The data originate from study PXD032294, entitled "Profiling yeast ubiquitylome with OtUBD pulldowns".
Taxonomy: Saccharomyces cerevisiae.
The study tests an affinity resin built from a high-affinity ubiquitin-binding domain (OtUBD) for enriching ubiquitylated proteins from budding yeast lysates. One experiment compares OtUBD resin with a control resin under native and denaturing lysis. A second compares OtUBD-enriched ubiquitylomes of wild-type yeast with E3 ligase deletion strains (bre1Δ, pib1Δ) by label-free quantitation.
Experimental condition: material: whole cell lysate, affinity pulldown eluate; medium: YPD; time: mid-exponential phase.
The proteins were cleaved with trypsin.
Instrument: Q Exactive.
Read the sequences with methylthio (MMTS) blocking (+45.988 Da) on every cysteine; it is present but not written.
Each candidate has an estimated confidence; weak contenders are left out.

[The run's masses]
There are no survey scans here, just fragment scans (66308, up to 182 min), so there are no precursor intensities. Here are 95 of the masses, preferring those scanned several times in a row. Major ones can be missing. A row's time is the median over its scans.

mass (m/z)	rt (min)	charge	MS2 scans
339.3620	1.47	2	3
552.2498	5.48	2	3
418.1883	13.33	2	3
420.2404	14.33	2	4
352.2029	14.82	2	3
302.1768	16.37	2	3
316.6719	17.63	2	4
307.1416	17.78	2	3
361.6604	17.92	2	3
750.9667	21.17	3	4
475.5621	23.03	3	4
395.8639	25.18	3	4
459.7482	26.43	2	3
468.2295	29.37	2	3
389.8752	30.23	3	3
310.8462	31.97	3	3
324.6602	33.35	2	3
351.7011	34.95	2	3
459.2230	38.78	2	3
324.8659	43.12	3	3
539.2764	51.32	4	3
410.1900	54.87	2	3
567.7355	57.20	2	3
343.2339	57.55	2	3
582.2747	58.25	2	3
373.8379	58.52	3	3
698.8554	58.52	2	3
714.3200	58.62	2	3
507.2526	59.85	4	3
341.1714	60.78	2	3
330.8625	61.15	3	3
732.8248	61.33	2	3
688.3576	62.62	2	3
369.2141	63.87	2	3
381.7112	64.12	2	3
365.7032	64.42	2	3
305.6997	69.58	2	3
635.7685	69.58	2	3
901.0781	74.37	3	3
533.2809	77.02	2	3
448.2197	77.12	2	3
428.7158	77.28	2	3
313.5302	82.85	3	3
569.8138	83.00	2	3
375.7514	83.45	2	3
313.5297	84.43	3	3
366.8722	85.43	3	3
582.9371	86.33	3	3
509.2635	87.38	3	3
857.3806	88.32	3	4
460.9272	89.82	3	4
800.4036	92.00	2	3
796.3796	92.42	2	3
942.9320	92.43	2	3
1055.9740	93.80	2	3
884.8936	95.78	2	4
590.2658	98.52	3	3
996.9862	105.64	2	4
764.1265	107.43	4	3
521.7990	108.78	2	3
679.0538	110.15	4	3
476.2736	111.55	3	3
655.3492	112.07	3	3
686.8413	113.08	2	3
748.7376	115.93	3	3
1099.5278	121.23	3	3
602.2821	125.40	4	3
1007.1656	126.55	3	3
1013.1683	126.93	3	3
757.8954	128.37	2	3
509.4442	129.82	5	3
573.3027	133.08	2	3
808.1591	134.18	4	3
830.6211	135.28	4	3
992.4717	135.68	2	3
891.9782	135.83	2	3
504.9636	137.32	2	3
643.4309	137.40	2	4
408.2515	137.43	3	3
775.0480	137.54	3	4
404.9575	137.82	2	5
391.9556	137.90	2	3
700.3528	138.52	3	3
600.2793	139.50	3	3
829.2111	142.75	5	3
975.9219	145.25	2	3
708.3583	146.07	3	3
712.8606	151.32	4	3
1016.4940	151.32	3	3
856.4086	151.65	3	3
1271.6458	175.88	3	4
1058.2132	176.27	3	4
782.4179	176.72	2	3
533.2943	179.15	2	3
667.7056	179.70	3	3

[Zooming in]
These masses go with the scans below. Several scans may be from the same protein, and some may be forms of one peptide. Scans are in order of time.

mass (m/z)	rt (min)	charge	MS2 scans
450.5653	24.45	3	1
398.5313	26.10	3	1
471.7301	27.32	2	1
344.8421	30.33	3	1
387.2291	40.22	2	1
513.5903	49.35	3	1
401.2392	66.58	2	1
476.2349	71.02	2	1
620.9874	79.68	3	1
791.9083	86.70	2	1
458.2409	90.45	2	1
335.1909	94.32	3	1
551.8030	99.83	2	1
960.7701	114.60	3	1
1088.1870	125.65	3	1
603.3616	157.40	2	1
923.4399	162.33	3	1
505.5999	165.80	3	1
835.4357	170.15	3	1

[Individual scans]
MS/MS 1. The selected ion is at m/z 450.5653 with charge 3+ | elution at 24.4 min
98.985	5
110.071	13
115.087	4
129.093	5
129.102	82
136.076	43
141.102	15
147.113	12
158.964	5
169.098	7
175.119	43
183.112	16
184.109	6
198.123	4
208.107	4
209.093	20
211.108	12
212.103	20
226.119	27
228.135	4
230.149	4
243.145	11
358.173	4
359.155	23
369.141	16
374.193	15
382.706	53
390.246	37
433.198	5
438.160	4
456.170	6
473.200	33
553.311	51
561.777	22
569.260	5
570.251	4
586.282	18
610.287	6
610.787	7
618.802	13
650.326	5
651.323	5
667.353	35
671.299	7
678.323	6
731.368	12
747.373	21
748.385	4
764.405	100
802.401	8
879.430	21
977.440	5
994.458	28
Best candidate: INKDDPNYSKR (0.99)
Peaks accounted for:
98.985	5	unknown
110.071	13	unknown
115.087	4	unknown
129.093	5	unknown
129.102	82	unknown
136.076	43	Y immonium
141.102	15	unknown
147.113	12	unknown
158.964	5	unknown
169.098	7	unknown
175.119	43	y1
183.112	16	unknown
184.109	6	internal PN-CO
198.123	4	unknown
208.107	4	unknown
209.093	20	unknown
211.108	12	b2-NH3
212.103	20	internal PN
226.119	27	unknown
228.135	4	b2
230.149	4	unknown
243.145	11	internal NK
358.173	4	internal NKD
359.155	23	internal KDD
369.141	16	unknown
374.193	15	y6-NH3^2+
382.706	53	y6^2+
390.246	37	y3
433.198	5	unknown
438.160	4	unknown
456.170	6	unknown
473.200	33	internal NKDD
553.311	51	y4
561.777	22	y9^2+
569.260	5	b5-NH3
570.251	4	unknown
586.282	18	b5
610.287	6	y10-NH3^2+
610.787	7	y10-NH3^2+ M+1
618.802	13	y10^2+
650.326	5	y5-NH3
651.323	5	unknown
667.353	35	y5
671.299	7	unknown
678.323	6	unknown
731.368	12	unknown
747.373	21	y6-NH3
748.385	4	unknown
764.405	100	y6
802.401	8	unknown
879.430	21	y7
977.440	5	y8-NH3
994.458	28	y8

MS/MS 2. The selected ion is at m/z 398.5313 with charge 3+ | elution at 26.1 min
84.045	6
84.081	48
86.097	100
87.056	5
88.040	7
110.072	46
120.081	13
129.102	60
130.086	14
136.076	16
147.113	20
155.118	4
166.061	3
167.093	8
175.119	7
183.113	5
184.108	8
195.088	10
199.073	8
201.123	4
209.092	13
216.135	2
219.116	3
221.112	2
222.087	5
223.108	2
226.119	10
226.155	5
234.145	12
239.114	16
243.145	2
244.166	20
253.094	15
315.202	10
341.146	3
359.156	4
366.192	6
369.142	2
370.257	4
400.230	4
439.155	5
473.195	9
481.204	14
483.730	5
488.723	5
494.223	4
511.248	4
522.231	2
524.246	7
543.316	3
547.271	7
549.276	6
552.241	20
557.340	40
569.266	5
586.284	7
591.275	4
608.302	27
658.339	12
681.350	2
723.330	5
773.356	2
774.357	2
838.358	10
Compared with scan 1, this peptide measures about 156.10 Da lighter. Recurring here: scan 1's b5. Shifted by that mass: that scan's y3 to 234.15 (y2 here), y5 to 511.25 (y4 here), y6 to 608.30 (y5 here), y7 to 723.33 (y6 here), y8 to 838.36 (y7 here).
Best candidate: INKDDPNYSK (0.99)
Peaks accounted for:
84.045	6	unknown
84.081	48	K-NH3 immonium
86.097	100	L/I immonium
87.056	5	N immonium
88.040	7	D immonium
110.072	46	unknown
120.081	13	unknown
129.102	60	y1-H2O
130.086	14	y1-NH3
136.076	16	Y immonium
147.113	20	y1
155.118	4	unknown
166.061	3	unknown
167.093	8	unknown
175.119	7	unknown
183.113	5	unknown
184.108	8	unknown
195.088	10	unknown
199.073	8	unknown
201.123	4	unknown
209.092	13	unknown
216.135	2	y2-H2O
219.116	3	unknown
221.112	2	unknown
222.087	5	unknown
223.108	2	unknown
226.119	10	unknown
226.155	5	unknown
234.145	12	y2
239.114	16	unknown
243.145	2	unknown
244.166	20	unknown
253.094	15	unknown
315.202	10	unknown
341.146	3	unknown
359.156	4	internal KDD
366.192	6	unknown
369.142	2	unknown
370.257	4	unknown
400.230	4	unknown
439.155	5	unknown
473.195	9	unknown
481.204	14	unknown
483.730	5	y8^2+
488.723	5	unknown
494.223	4	y4-NH3
511.248	4	y4
522.231	2	unknown
524.246	7	b9^2+
543.316	3	unknown
547.271	7	unknown
549.276	6	unknown
552.241	20	unknown
557.340	40	unknown
569.266	5	unknown
586.284	7	b5
591.275	4	y5-NH3
608.302	27	y5
658.339	12	unknown
681.350	2	unknown
723.330	5	y6
773.356	2	unknown
774.357	2	unknown
838.358	10	y7

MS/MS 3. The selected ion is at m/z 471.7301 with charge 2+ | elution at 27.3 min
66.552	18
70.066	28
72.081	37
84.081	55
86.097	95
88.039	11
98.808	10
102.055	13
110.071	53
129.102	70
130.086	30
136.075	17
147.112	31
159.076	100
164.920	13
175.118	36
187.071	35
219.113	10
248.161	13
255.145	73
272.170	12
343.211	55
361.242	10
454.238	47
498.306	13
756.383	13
Best candidate: DAEEHLTK (0.99)
Peaks accounted for:
66.552	18	unknown
70.066	28	unknown
72.081	37	unknown
84.081	55	K-NH3 immonium
86.097	95	L/I immonium
88.039	11	a1
98.808	10	unknown
102.055	13	E immonium
110.071	53	H immonium
129.102	70	y1-H2O
130.086	30	y1-NH3
136.075	17	unknown
147.112	31	y1
159.076	100	a2
164.920	13	unknown
175.118	36	unknown
187.071	35	b2
219.113	10	unknown
248.161	13	y2
255.145	73	unknown
272.170	12	unknown
343.211	55	unknown
361.242	10	y3
454.238	47	unknown
498.306	13	y4
756.383	13	y6

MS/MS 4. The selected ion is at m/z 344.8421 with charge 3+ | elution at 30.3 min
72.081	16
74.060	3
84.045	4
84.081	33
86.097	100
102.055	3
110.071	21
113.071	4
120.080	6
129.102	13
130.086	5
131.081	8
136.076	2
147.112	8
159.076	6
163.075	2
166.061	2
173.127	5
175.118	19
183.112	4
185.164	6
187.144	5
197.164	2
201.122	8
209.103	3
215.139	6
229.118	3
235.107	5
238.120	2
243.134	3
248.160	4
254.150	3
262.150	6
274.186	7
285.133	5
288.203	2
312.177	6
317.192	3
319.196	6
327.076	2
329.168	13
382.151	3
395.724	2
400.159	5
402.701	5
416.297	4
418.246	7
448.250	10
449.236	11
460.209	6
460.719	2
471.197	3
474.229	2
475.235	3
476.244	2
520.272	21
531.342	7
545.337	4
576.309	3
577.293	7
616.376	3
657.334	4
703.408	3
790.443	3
Best candidate: LDFHAHHR (0.99)
Peaks accounted for:
72.081	16	unknown
74.060	3	unknown
84.045	4	unknown
84.081	33	unknown
86.097	100	L/I immonium
102.055	3	unknown
110.071	21	H immonium
113.071	4	unknown
120.080	6	F immonium
129.102	13	unknown
130.086	5	unknown
131.081	8	unknown
136.076	2	unknown
147.112	8	unknown
159.076	6	unknown
163.075	2	unknown
166.061	2	unknown
173.127	5	unknown
175.118	19	y1
183.112	4	unknown
185.164	6	unknown
187.144	5	unknown
197.164	2	unknown
201.122	8	a2
209.103	3	internal HA
215.139	6	unknown
229.118	3	b2
235.107	5	unknown
238.120	2	unknown
243.134	3	unknown
248.160	4	unknown
254.150	3	unknown
262.150	6	unknown
274.186	7	unknown
285.133	5	internal FH
288.203	2	unknown
312.177	6	y2
317.192	3	unknown
319.196	6	unknown
327.076	2	unknown
329.168	13	y5^2+
382.151	3	unknown
395.724	2	unknown
400.159	5	internal DFH
402.701	5	y6^2+
416.297	4	unknown
418.246	7	unknown
448.250	10	unknown
449.236	11	y3
460.209	6	unknown
460.719	2	unknown
471.197	3	internal DFHA
474.229	2	unknown
475.235	3	unknown
476.244	2	unknown
520.272	21	y4
531.342	7	unknown
545.337	4	unknown
576.309	3	unknown
577.293	7	unknown
616.376	3	unknown
657.334	4	y5
703.408	3	unknown
790.443	3	unknown

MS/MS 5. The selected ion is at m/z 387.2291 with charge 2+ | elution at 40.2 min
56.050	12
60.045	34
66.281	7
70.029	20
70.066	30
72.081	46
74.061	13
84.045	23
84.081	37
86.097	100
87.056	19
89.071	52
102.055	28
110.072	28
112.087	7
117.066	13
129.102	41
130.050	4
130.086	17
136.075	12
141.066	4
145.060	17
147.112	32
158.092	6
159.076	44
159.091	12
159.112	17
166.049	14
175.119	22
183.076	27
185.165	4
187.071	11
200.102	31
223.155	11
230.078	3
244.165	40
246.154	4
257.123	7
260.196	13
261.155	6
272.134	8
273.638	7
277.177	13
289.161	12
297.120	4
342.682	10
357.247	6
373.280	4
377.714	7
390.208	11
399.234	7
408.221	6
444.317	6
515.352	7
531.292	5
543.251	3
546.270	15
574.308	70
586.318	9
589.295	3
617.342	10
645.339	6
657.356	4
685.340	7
Best candidate: SGNAAILK (0.99)
Peaks accounted for:
56.050	12	unknown
60.045	34	a1
66.281	7	unknown
70.029	20	unknown
70.066	30	unknown
72.081	46	unknown
74.061	13	unknown
84.045	23	unknown
84.081	37	K-NH3 immonium
86.097	100	L/I immonium
87.056	19	N immonium
89.071	52	unknown
102.055	28	unknown
110.072	28	unknown
112.087	7	unknown
117.066	13	a2
129.102	41	y1-H2O
130.050	4	unknown
130.086	17	y1-NH3
136.075	12	unknown
141.066	4	unknown
145.060	17	b2
147.112	32	y1
158.092	6	unknown
159.076	44	unknown
159.091	12	unknown
159.112	17	unknown
166.049	14	unknown
175.119	22	unknown
183.076	27	unknown
185.165	4	unknown
187.071	11	unknown
200.102	31	unknown
223.155	11	unknown
230.078	3	unknown
244.165	40	unknown
246.154	4	unknown
257.123	7	internal NAA
260.196	13	y2
261.155	6	unknown
272.134	8	unknown
273.638	7	unknown
277.177	13	unknown
289.161	12	unknown
297.120	4	unknown
342.682	10	unknown
357.247	6	unknown
373.280	4	y3
377.714	7	unknown
390.208	11	unknown
399.234	7	unknown
408.221	6	unknown
444.317	6	y4
515.352	7	y5
531.292	5	unknown
543.251	3	unknown
546.270	15	unknown
574.308	70	unknown
586.318	9	unknown
589.295	3	unknown
617.342	10	unknown
645.339	6	unknown
657.356	4	unknown
685.340	7	unknown

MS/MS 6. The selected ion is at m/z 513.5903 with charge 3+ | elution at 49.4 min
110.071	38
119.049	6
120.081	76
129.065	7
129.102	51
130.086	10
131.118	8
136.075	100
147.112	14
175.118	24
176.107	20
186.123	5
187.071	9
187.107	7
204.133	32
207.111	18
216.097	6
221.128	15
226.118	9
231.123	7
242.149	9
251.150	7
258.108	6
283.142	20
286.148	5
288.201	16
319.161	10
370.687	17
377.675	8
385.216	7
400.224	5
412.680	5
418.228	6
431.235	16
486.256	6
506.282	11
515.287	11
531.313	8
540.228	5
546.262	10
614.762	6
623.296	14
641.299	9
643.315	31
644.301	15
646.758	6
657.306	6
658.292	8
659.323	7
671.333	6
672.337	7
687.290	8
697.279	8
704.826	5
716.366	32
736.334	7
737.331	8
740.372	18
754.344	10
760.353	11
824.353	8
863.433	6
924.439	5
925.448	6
Best candidate: no confident match

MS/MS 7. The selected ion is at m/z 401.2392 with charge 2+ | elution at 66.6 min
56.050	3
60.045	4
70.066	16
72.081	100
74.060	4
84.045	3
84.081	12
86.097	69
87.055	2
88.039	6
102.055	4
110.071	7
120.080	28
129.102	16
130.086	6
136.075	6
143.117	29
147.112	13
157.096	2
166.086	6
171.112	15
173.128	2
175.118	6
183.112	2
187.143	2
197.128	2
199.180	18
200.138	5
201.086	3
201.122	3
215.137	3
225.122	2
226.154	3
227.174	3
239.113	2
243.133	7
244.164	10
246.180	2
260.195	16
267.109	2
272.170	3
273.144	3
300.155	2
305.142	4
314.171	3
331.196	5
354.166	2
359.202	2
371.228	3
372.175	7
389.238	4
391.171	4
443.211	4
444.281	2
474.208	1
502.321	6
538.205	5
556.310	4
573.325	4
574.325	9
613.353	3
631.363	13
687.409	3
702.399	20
Best candidate: VAELELK (0.99)
Peaks accounted for:
56.050	3	unknown
60.045	4	unknown
70.066	16	unknown
72.081	100	V immonium
74.060	4	unknown
84.045	3	E-H2O immonium
84.081	12	K-NH3 immonium
86.097	69	L/I immonium
87.055	2	unknown
88.039	6	unknown
102.055	4	E immonium
110.071	7	unknown
120.080	28	unknown
129.102	16	y1-H2O
130.086	6	y1-NH3
136.075	6	unknown
143.117	29	a2
147.112	13	y1
157.096	2	unknown
166.086	6	unknown
171.112	15	b2
173.128	2	unknown
175.118	6	unknown
183.112	2	unknown
187.143	2	unknown
197.128	2	unknown
199.180	18	unknown
200.138	5	unknown
201.086	3	internal AE
201.122	3	unknown
215.137	3	internal EL-CO
225.122	2	internal EL-H2O
226.154	3	unknown
227.174	3	unknown
239.113	2	unknown
243.133	7	internal EL
244.164	10	unknown
246.180	2	unknown
260.195	16	y2
267.109	2	unknown
272.170	3	unknown
273.144	3	unknown
300.155	2	b3
305.142	4	unknown
314.171	3	internal AEL
331.196	5	unknown
354.166	2	internal ELE-H2O
359.202	2	unknown
371.228	3	y3-H2O
372.175	7	internal ELE
389.238	4	y3
391.171	4	unknown
443.211	4	internal AELE
444.281	2	unknown
474.208	1	unknown
502.321	6	y4
538.205	5	unknown
556.310	4	unknown
573.325	4	unknown
574.325	9	unknown
613.353	3	y5-H2O
631.363	13	y5
687.409	3	unknown
702.399	20	y6

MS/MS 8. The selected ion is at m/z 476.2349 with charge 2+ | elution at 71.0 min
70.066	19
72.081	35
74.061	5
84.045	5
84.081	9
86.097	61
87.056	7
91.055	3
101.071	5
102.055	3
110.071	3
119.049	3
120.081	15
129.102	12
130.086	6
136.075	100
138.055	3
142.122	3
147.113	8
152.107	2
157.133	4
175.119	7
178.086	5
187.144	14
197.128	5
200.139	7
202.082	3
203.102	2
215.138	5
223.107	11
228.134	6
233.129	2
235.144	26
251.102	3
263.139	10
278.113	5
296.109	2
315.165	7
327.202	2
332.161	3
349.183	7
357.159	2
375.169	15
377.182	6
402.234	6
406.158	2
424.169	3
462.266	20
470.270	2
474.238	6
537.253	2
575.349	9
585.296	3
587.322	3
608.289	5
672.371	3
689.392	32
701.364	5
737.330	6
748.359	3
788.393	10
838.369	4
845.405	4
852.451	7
Best candidate: LTEAIQCK (0.99)
Peaks accounted for:
70.066	19	unknown
72.081	35	unknown
74.061	5	T immonium
84.045	5	E-H2O immonium
84.081	9	K-NH3 immonium
86.097	61	L/I immonium
87.056	7	unknown
91.055	3	unknown
101.071	5	Q immonium
102.055	3	E immonium
110.071	3	unknown
119.049	3	unknown
120.081	15	unknown
129.102	12	y1-H2O
130.086	6	y1-NH3
136.075	100	unknown
138.055	3	unknown
142.122	3	unknown
147.113	8	y1
152.107	2	unknown
157.133	4	unknown
175.119	7	unknown
178.086	5	unknown
187.144	14	a2
197.128	5	b2-H2O
200.139	7	unknown
202.082	3	unknown
203.102	2	unknown
215.138	5	b2
223.107	11	unknown
228.134	6	unknown
233.129	2	unknown
235.144	26	unknown
251.102	3	unknown
263.139	10	unknown
278.113	5	unknown
296.109	2	y2
315.165	7	unknown
327.202	2	unknown
332.161	3	unknown
349.183	7	unknown
357.159	2	unknown
375.169	15	unknown
377.182	6	unknown
402.234	6	unknown
406.158	2	y3-H2O
424.169	3	y3
462.266	20	unknown
470.270	2	unknown
474.238	6	unknown
537.253	2	y4
575.349	9	unknown
585.296	3	unknown
587.322	3	unknown
608.289	5	y5
672.371	3	unknown
689.392	32	unknown
701.364	5	unknown
737.330	6	y6
748.359	3	unknown
788.393	10	unknown
838.369	4	y7
845.405	4	unknown
852.451	7	unknown
Apparently also in the isolation window: VYNIISSR, charge 2, m/z 476.27; its peaks: y1 175.12, b2 263.14, y3 349.18, b3 377.18, y4 462.27, y5 575.35, y6 689.39, y7 852.45

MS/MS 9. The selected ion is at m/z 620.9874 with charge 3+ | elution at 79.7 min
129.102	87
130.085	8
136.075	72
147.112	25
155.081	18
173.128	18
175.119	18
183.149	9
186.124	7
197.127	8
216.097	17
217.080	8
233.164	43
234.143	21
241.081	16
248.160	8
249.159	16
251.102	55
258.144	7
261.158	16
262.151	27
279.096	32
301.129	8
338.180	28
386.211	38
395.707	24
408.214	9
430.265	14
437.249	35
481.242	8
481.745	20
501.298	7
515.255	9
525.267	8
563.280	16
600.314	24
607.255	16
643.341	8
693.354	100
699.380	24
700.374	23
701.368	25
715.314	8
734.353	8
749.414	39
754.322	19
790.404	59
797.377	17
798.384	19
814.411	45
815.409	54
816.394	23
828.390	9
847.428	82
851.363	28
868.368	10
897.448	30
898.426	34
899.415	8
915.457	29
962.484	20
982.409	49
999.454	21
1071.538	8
Best candidate: LSHVYVDTVGPPASYQK (0.99)
Peaks accounted for:
129.102	87	y1-H2O
130.085	8	y1-NH3
136.075	72	Y immonium
147.112	25	y1
155.081	18	unknown
173.128	18	a2
175.119	18	unknown
183.149	9	unknown
186.124	7	unknown
197.127	8	unknown
216.097	17	unknown
217.080	8	unknown
233.164	43	unknown
234.143	21	unknown
241.081	16	unknown
248.160	8	unknown
249.159	16	unknown
251.102	55	unknown
258.144	7	y2-NH3
261.158	16	unknown
262.151	27	unknown
279.096	32	unknown
301.129	8	unknown
338.180	28	b3
386.211	38	unknown
395.707	24	y7^2+
408.214	9	unknown
430.265	14	unknown
437.249	35	b4
481.242	8	unknown
481.745	20	unknown
501.298	7	unknown
515.255	9	unknown
525.267	8	y4
563.280	16	unknown
600.314	24	b5
607.255	16	unknown
643.341	8	unknown
693.354	100	y6
699.380	24	b6
700.374	23	unknown
701.368	25	unknown
715.314	8	unknown
734.353	8	unknown
749.414	39	unknown
754.322	19	unknown
790.404	59	y7
797.377	17	unknown
798.384	19	unknown
814.411	45	b7
815.409	54	unknown
816.394	23	unknown
828.390	9	unknown
847.428	82	y8
851.363	28	unknown
868.368	10	unknown
897.448	30	b8-H2O
898.426	34	unknown
899.415	8	unknown
915.457	29	b8
962.484	20	unknown
982.409	49	unknown
999.454	21	unknown
1071.538	8	b10

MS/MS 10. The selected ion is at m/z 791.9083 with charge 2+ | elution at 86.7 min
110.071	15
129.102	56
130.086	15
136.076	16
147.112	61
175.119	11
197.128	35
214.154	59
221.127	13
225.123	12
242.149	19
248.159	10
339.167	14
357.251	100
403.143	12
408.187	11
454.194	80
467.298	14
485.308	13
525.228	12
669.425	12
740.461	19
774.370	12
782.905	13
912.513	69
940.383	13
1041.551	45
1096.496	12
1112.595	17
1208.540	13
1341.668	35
Best candidate: QLNDAEGDAALQPLK (0.99)
Peaks accounted for:
110.071	15	unknown
129.102	56	y1-H2O
130.086	15	y1-NH3
136.076	16	unknown
147.112	61	y1
175.119	11	unknown
197.128	35	unknown
214.154	59	a2
221.127	13	unknown
225.123	12	b2-NH3
242.149	19	b2
248.159	10	unknown
339.167	14	b3-NH3
357.251	100	y3
403.143	12	unknown
408.187	11	unknown
454.194	80	b4-NH3
467.298	14	y4-H2O
485.308	13	y4
525.228	12	b5-NH3
669.425	12	y6
740.461	19	y7
774.370	12	unknown
782.905	13	precursor-H2O^2+
912.513	69	y9
940.383	13	unknown
1041.551	45	y10
1096.496	12	unknown
1112.595	17	y11
1208.540	13	b12-H2O
1341.668	35	y13

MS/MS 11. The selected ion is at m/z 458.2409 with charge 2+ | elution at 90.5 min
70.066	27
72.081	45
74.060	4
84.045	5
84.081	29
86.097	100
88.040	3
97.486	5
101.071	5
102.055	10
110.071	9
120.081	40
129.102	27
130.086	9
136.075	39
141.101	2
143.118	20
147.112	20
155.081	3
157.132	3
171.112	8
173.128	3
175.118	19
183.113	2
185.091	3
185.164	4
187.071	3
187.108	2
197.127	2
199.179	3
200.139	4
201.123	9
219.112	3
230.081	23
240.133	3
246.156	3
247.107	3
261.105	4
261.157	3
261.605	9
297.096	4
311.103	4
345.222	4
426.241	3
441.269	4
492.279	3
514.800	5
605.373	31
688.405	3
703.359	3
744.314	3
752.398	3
Best candidate: YM[Oxidation]FLVAR (0.98)
Peaks accounted for:
70.066	27	unknown
72.081	45	V immonium
74.060	4	unknown
84.045	5	unknown
84.081	29	unknown
86.097	100	L/I immonium
88.040	3	unknown
97.486	5	unknown
101.071	5	unknown
102.055	10	unknown
110.071	9	unknown
120.081	40	F immonium
129.102	27	unknown
130.086	9	unknown
136.075	39	Y immonium
141.101	2	unknown
143.118	20	internal VA-CO
147.112	20	unknown
155.081	3	unknown
157.132	3	unknown
171.112	8	internal VA
173.128	3	unknown
175.118	19	y1
183.113	2	unknown
185.091	3	unknown
185.164	4	unknown
187.071	3	unknown
187.108	2	unknown
197.127	2	unknown
199.179	3	unknown
200.139	4	unknown
201.123	9	unknown
219.112	3	unknown
230.081	23	unknown
240.133	3	unknown
246.156	3	y2
247.107	3	b2-CH4SO
261.105	4	unknown
261.157	3	internal FL
261.605	9	unknown
297.096	4	unknown
311.103	4	b2
345.222	4	y3
426.241	3	precursor-CH4SO^2+
441.269	4	unknown
492.279	3	unknown
514.800	5	unknown
605.373	31	y5
688.405	3	y6-CH4SO
703.359	3	unknown
744.314	3	unknown
752.398	3	y6

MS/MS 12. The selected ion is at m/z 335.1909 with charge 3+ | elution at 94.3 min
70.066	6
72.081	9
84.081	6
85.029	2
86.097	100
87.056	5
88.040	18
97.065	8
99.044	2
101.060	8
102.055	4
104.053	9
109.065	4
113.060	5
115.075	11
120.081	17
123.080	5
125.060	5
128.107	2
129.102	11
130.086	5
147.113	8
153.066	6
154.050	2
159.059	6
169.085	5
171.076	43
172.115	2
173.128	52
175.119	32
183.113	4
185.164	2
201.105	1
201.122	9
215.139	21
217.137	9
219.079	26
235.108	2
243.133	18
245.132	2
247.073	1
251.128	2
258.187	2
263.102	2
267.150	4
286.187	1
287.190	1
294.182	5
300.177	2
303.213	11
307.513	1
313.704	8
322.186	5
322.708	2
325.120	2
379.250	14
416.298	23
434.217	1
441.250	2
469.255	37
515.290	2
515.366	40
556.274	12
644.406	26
Best candidate: DMLEVLKR (0.99)
Peaks accounted for:
70.066	6	unknown
72.081	9	V immonium
84.081	6	K-NH3 immonium
85.029	2	unknown
86.097	100	L/I immonium
87.056	5	unknown
88.040	18	a1
97.065	8	unknown
99.044	2	unknown
101.060	8	unknown
102.055	4	E immonium
104.053	9	M immonium
109.065	4	unknown
113.060	5	unknown
115.075	11	unknown
120.081	17	unknown
123.080	5	unknown
125.060	5	unknown
128.107	2	unknown
129.102	11	unknown
130.086	5	unknown
147.113	8	unknown
153.066	6	unknown
154.050	2	unknown
159.059	6	unknown
169.085	5	unknown
171.076	43	unknown
172.115	2	unknown
173.128	52	unknown
175.119	32	y1
183.113	4	unknown
185.164	2	unknown
201.105	1	unknown
201.122	9	unknown
215.139	21	internal LE-CO
217.137	9	internal ML-CO
219.079	26	a2
235.108	2	unknown
243.133	18	internal LE
245.132	2	internal ML
247.073	1	b2
251.128	2	unknown
258.187	2	y4^2+
263.102	2	unknown
267.150	4	unknown
286.187	1	y2-NH3
287.190	1	unknown
294.182	5	unknown
300.177	2	unknown
303.213	11	y2
307.513	1	unknown
313.704	8	y5-H2O^2+
322.186	5	unknown
322.708	2	y5^2+
325.120	2	unknown
379.250	14	y6^2+
416.298	23	y3
434.217	1	unknown
441.250	2	unknown
469.255	37	unknown
515.290	2	unknown
515.366	40	y4
556.274	12	unknown
644.406	26	y5

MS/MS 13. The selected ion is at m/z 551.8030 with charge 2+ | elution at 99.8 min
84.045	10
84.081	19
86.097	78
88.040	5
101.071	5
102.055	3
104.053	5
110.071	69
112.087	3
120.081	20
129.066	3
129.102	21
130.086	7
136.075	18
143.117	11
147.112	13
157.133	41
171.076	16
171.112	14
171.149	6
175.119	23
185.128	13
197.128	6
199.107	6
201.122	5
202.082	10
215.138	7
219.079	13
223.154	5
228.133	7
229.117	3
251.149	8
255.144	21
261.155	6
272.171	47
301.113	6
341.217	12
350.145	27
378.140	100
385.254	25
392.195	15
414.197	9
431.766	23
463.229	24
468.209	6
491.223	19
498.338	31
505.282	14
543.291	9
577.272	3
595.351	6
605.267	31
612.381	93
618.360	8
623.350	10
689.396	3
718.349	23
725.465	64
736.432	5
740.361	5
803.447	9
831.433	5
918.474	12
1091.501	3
Best candidate: [Gln->pyro-Glu]-QEHLNLLPR (0.99)
Peaks accounted for:
84.045	10	a1
84.081	19	unknown
86.097	78	L/I immonium
88.040	5	unknown
101.071	5	Q immonium
102.055	3	E immonium
104.053	5	unknown
110.071	69	H immonium
112.087	3	R-NH3 immonium
120.081	20	unknown
129.066	3	unknown
129.102	21	unknown
130.086	7	unknown
136.075	18	unknown
143.117	11	unknown
147.112	13	unknown
157.133	41	unknown
171.076	16	unknown
171.112	14	unknown
171.149	6	unknown
175.119	23	y1
185.128	13	unknown
197.128	6	unknown
199.107	6	unknown
201.122	5	unknown
202.082	10	unknown
215.138	7	unknown
219.079	13	unknown
223.154	5	internal HL-CO
228.133	7	internal LN
229.117	3	unknown
251.149	8	internal HL
255.144	21	y2-NH3
261.155	6	unknown
272.171	47	y2
301.113	6	unknown
341.217	12	internal LNL
350.145	27	a3
378.140	100	b3
385.254	25	y3
392.195	15	unknown
414.197	9	unknown
431.766	23	y7^2+
463.229	24	a4
468.209	6	unknown
491.223	19	b4
498.338	31	y4
505.282	14	unknown
543.291	9	precursor-NH3^2+
577.272	3	a5
595.351	6	y5-NH3
605.267	31	b5
612.381	93	y5
618.360	8	unknown
623.350	10	unknown
689.396	3	unknown
718.349	23	b6
725.465	64	y6
736.432	5	unknown
740.361	5	unknown
803.447	9	unknown
831.433	5	b7
918.474	12	unknown
1091.501	3	unknown

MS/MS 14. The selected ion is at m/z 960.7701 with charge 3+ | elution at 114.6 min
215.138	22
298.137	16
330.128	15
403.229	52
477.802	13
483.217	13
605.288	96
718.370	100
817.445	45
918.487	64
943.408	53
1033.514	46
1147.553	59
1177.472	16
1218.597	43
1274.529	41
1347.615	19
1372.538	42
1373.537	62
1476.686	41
Best candidate: QNKFDNSIDDNIEEANDTVISDANAK (0.90)
Peaks accounted for:
215.138	22	unknown
298.137	16	unknown
330.128	15	internal EEA
403.229	52	y4
477.802	13	unknown
483.217	13	unknown
605.288	96	y6
718.370	100	y7
817.445	45	y8
918.487	64	y9
943.408	53	unknown
1033.514	46	y10
1147.553	59	y11
1177.472	16	unknown
1218.597	43	y12
1274.529	41	b11-NH3
1347.615	19	y13
1372.538	42	unknown
1373.537	62	unknown
1476.686	41	y14

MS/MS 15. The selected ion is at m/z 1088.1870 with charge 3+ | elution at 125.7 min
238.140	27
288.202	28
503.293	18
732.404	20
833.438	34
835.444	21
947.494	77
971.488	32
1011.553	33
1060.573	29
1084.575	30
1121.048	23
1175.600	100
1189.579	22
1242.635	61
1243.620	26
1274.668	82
Best candidate: WSFNVQHISGNSNGQDDVVDLNTTQSQIR with an M+3 precursor (0.80); else WSFNVQHISGNSN[Deamidated]GQDDVVDLNTTQSQIR with an M+2 precursor (0.05)
Fragments explained for the first candidate:
238.140	27	unknown
288.202	28	y2
503.293	18	y4
732.404	20	y6
833.438	34	y7
835.444	21	unknown
947.494	77	y8
971.488	32	unknown
1011.553	33	unknown
1060.573	29	y9
1084.575	30	unknown
1121.048	23	unknown
1175.600	100	y10
1189.579	22	unknown
1242.635	61	unknown
1243.620	26	unknown
1274.668	82	y11

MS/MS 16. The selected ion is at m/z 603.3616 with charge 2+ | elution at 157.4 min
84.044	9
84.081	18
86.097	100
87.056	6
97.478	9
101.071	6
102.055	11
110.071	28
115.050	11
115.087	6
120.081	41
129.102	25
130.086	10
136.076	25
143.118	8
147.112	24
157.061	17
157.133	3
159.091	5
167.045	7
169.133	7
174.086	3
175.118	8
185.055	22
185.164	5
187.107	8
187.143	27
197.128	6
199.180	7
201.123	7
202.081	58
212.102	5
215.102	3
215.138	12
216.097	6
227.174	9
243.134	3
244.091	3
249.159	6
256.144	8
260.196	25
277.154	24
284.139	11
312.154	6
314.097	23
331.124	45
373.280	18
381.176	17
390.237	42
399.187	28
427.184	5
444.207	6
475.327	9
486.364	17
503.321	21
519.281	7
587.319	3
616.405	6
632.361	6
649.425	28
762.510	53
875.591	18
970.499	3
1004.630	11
Best candidate: SNEILYLILK (0.99)
Peaks accounted for:
84.044	9	E-H2O immonium
84.081	18	K-NH3 immonium
86.097	100	L/I immonium
87.056	6	N immonium
97.478	9	unknown
101.071	6	unknown
102.055	11	E immonium
110.071	28	unknown
115.050	11	unknown
115.087	6	unknown
120.081	41	unknown
129.102	25	y1-H2O
130.086	10	y1-NH3
136.076	25	Y immonium
143.118	8	unknown
147.112	24	y1
157.061	17	unknown
157.133	3	unknown
159.091	5	unknown
167.045	7	unknown
169.133	7	unknown
174.086	3	a2
175.118	8	unknown
185.055	22	b2-NH3
185.164	5	unknown
187.107	8	unknown
187.143	27	unknown
197.128	6	unknown
199.180	7	internal IL-CO
201.123	7	unknown
202.081	58	b2
212.102	5	unknown
215.102	3	unknown
215.138	12	internal EI-CO
216.097	6	internal NE-CO
227.174	9	internal IL
243.134	3	internal EI
244.091	3	internal NE
249.159	6	internal LY-CO
256.144	8	unknown
260.196	25	y2
277.154	24	internal LY
284.139	11	unknown
312.154	6	unknown
314.097	23	b3-NH3
331.124	45	b3
373.280	18	y3
381.176	17	unknown
390.237	42	internal ILY
399.187	28	unknown
427.184	5	b4-NH3
444.207	6	b4
475.327	9	unknown
486.364	17	y4
503.321	21	internal ILYL
519.281	7	internal EILY
587.319	3	unknown
616.405	6	unknown
632.361	6	unknown
649.425	28	y5
762.510	53	y6
875.591	18	y7
970.499	3	unknown
1004.630	11	y8

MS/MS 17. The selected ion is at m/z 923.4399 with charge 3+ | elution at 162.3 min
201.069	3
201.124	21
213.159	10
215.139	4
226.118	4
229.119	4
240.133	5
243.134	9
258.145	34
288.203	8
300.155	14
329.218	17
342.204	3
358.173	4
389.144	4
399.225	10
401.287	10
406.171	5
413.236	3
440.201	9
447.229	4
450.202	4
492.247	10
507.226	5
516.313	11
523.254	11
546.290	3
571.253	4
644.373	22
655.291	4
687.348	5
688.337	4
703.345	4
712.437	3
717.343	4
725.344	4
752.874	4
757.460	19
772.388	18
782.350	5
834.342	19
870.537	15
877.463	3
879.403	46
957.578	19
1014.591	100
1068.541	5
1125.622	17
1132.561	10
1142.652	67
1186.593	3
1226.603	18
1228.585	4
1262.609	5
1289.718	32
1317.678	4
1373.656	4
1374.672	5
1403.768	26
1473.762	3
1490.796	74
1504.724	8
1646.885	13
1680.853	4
Best candidate: LSTNFIDVEGWMFPEEVPLDHYK with an M+2 precursor (0.35); else LSTN[Deamidated]FIDVEGWMFPEEVPLDHYK with an M+1 precursor (0.15)
Fragments explained for the first candidate:
201.069	3	unknown
201.124	21	b2
213.159	10	unknown
215.139	4	unknown
226.118	4	unknown
229.119	4	unknown
240.133	5	unknown
243.134	9	unknown
258.145	34	unknown
288.203	8	unknown
300.155	14	unknown
329.218	17	unknown
342.204	3	unknown
358.173	4	unknown
389.144	4	unknown
399.225	10	unknown
401.287	10	unknown
406.171	5	unknown
413.236	3	unknown
440.201	9	unknown
447.229	4	y3
450.202	4	unknown
492.247	10	y8-NH3^2+
507.226	5	unknown
516.313	11	unknown
523.254	11	unknown
546.290	3	unknown
571.253	4	unknown
644.373	22	unknown
655.291	4	unknown
687.348	5	y11^2+
688.337	4	unknown
703.345	4	unknown
712.437	3	unknown
717.343	4	unknown
725.344	4	unknown
752.874	4	y12^2+
757.460	19	unknown
772.388	18	y6
782.350	5	unknown
834.342	19	unknown
870.537	15	unknown
877.463	3	unknown
879.403	46	unknown
957.578	19	unknown
1014.591	100	unknown
1068.541	5	unknown
1125.622	17	unknown
1132.561	10	unknown
1142.652	67	unknown
1186.593	3	unknown
1226.603	18	y10
1228.585	4	unknown
1262.609	5	b11
1289.718	32	unknown
1317.678	4	unknown
1373.656	4	y11
1374.672	5	unknown
1403.768	26	unknown
1473.762	3	unknown
1490.796	74	unknown
1504.724	8	y12
1646.885	13	unknown
1680.853	4	unknown

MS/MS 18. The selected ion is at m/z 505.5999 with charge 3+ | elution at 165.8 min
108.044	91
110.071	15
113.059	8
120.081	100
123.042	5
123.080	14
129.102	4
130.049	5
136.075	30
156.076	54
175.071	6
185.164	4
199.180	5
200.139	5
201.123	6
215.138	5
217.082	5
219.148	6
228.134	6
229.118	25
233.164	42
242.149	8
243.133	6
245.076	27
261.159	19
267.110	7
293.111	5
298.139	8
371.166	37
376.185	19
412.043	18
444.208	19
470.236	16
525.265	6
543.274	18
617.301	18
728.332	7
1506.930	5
Best candidate: DSLQVILEFVSQH (0.98)
Peaks accounted for:
108.044	91	unknown
110.071	15	H immonium
113.059	8	unknown
120.081	100	F immonium
123.042	5	unknown
123.080	14	unknown
129.102	4	unknown
130.049	5	unknown
136.075	30	unknown
156.076	54	y1
175.071	6	a2
185.164	4	unknown
199.180	5	unknown
200.139	5	internal QV-CO
201.123	6	internal SL
215.138	5	internal LE-CO
217.082	5	unknown
219.148	6	unknown
228.134	6	internal QV
229.118	25	unknown
233.164	42	unknown
242.149	8	internal LQ
243.133	6	internal LE
245.076	27	unknown
261.159	19	unknown
267.110	7	y2-NH3
293.111	5	unknown
298.139	8	b3-H2O
371.166	37	y3
376.185	19	internal EFV
412.043	18	unknown
444.208	19	b4
470.236	16	y4
525.265	6	b5-H2O
543.274	18	b5
617.301	18	y5
728.332	7	y6-H2O
1506.930	5	unknown

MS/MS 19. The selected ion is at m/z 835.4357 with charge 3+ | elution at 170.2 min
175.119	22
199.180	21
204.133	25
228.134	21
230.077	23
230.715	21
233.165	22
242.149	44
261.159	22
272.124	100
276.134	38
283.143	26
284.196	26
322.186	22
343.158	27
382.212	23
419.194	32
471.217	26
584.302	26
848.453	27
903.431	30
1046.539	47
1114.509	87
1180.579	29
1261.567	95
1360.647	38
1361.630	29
Best candidate: LQDNILGIFQVFSSDIHDVEGR with an M+2 precursor (0.90)
Peaks accounted for:
175.119	22	y1
199.180	21	unknown
204.133	25	unknown
228.134	21	unknown
230.077	23	unknown
230.715	21	unknown
233.165	22	unknown
242.149	44	b2
261.159	22	unknown
272.124	100	unknown
276.134	38	unknown
283.143	26	unknown
284.196	26	internal ILG
322.186	22	unknown
343.158	27	internal DNI
382.212	23	unknown
419.194	32	unknown
471.217	26	b4
584.302	26	b5
848.453	27	unknown
903.431	30	unknown
1046.539	47	unknown
1114.509	87	y10
1180.579	29	unknown
1261.567	95	y11
1360.647	38	y12
1361.630	29	unknown

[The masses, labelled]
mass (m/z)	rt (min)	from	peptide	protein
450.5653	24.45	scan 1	INKDDPNYSKR	PBP1
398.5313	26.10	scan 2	INKDDPNYSK	PBP1
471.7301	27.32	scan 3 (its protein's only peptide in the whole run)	DAEEHLTK	PFA4 (rests on one peptide)
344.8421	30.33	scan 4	LDFHAHHR	SLA2
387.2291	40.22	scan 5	SGNAAILK	PRO2
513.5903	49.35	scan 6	unlabelled	-
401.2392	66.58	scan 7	VAELELK	PBP1 (or a close relative)
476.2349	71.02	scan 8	LTEAIQCK	PRO2
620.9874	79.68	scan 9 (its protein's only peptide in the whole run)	LSHVYVDTVGPPASYQK	RNH201 (rests on one peptide)
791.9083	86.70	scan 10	QLNDAEGDAALQPLK	SLA2
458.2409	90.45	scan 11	YM[Oxidation]FLVAR	SXM1
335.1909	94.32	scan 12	DMLEVLKR	PBP1
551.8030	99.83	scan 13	[Gln->pyro-Glu]-QEHLNLLPR	SLA2
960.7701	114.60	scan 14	QNKFDNSIDDNIEEANDTVISDANAK	EFR3
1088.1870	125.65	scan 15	WSFNVQHISGNSNGQDDVVDLNTTQSQIR with an M+3 precursor (uncertain)	MAD2
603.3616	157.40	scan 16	SNEILYLILK	SXM1
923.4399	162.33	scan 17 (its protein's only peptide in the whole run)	LSTNFIDVEGWMFPEEVPLDHYK with an M+2 precursor (only a guess)	GIP4, if the peptide is right (rests on one peptide)
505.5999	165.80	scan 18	DSLQVILEFVSQH	SXM1
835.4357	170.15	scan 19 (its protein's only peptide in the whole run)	LQDNILGIFQVFSSDIHDVEGR with an M+2 precursor	MEC1 (rests on one peptide)

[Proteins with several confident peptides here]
- Scans 1, 2, 7 and 12: 4 peptides of PAB1-binding protein 1 (PBP1, P53297). These scans cover residues 125-131, 241-251 and 403-410 of its 722 residues. 1 of the peptides could also come from a close relative.
- Scans 4, 10 and 13: 3 peptides of Protein SLA2 (SLA2, P33338). These scans cover residues 117-124, 211-225 and 490-498 of its 968 residues.
- Scans 5 and 8: 2 peptides of Gamma-glutamyl phosphate reductase (PRO2, P54885). These scans cover residues 139-146 and 308-315 of its 456 residues.
- Scans 11, 16 and 18: 3 peptides of Importin beta SMX1 (SXM1, Q04175). These scans cover residues 191-200, 466-472 and 932-944 of its 944 residues.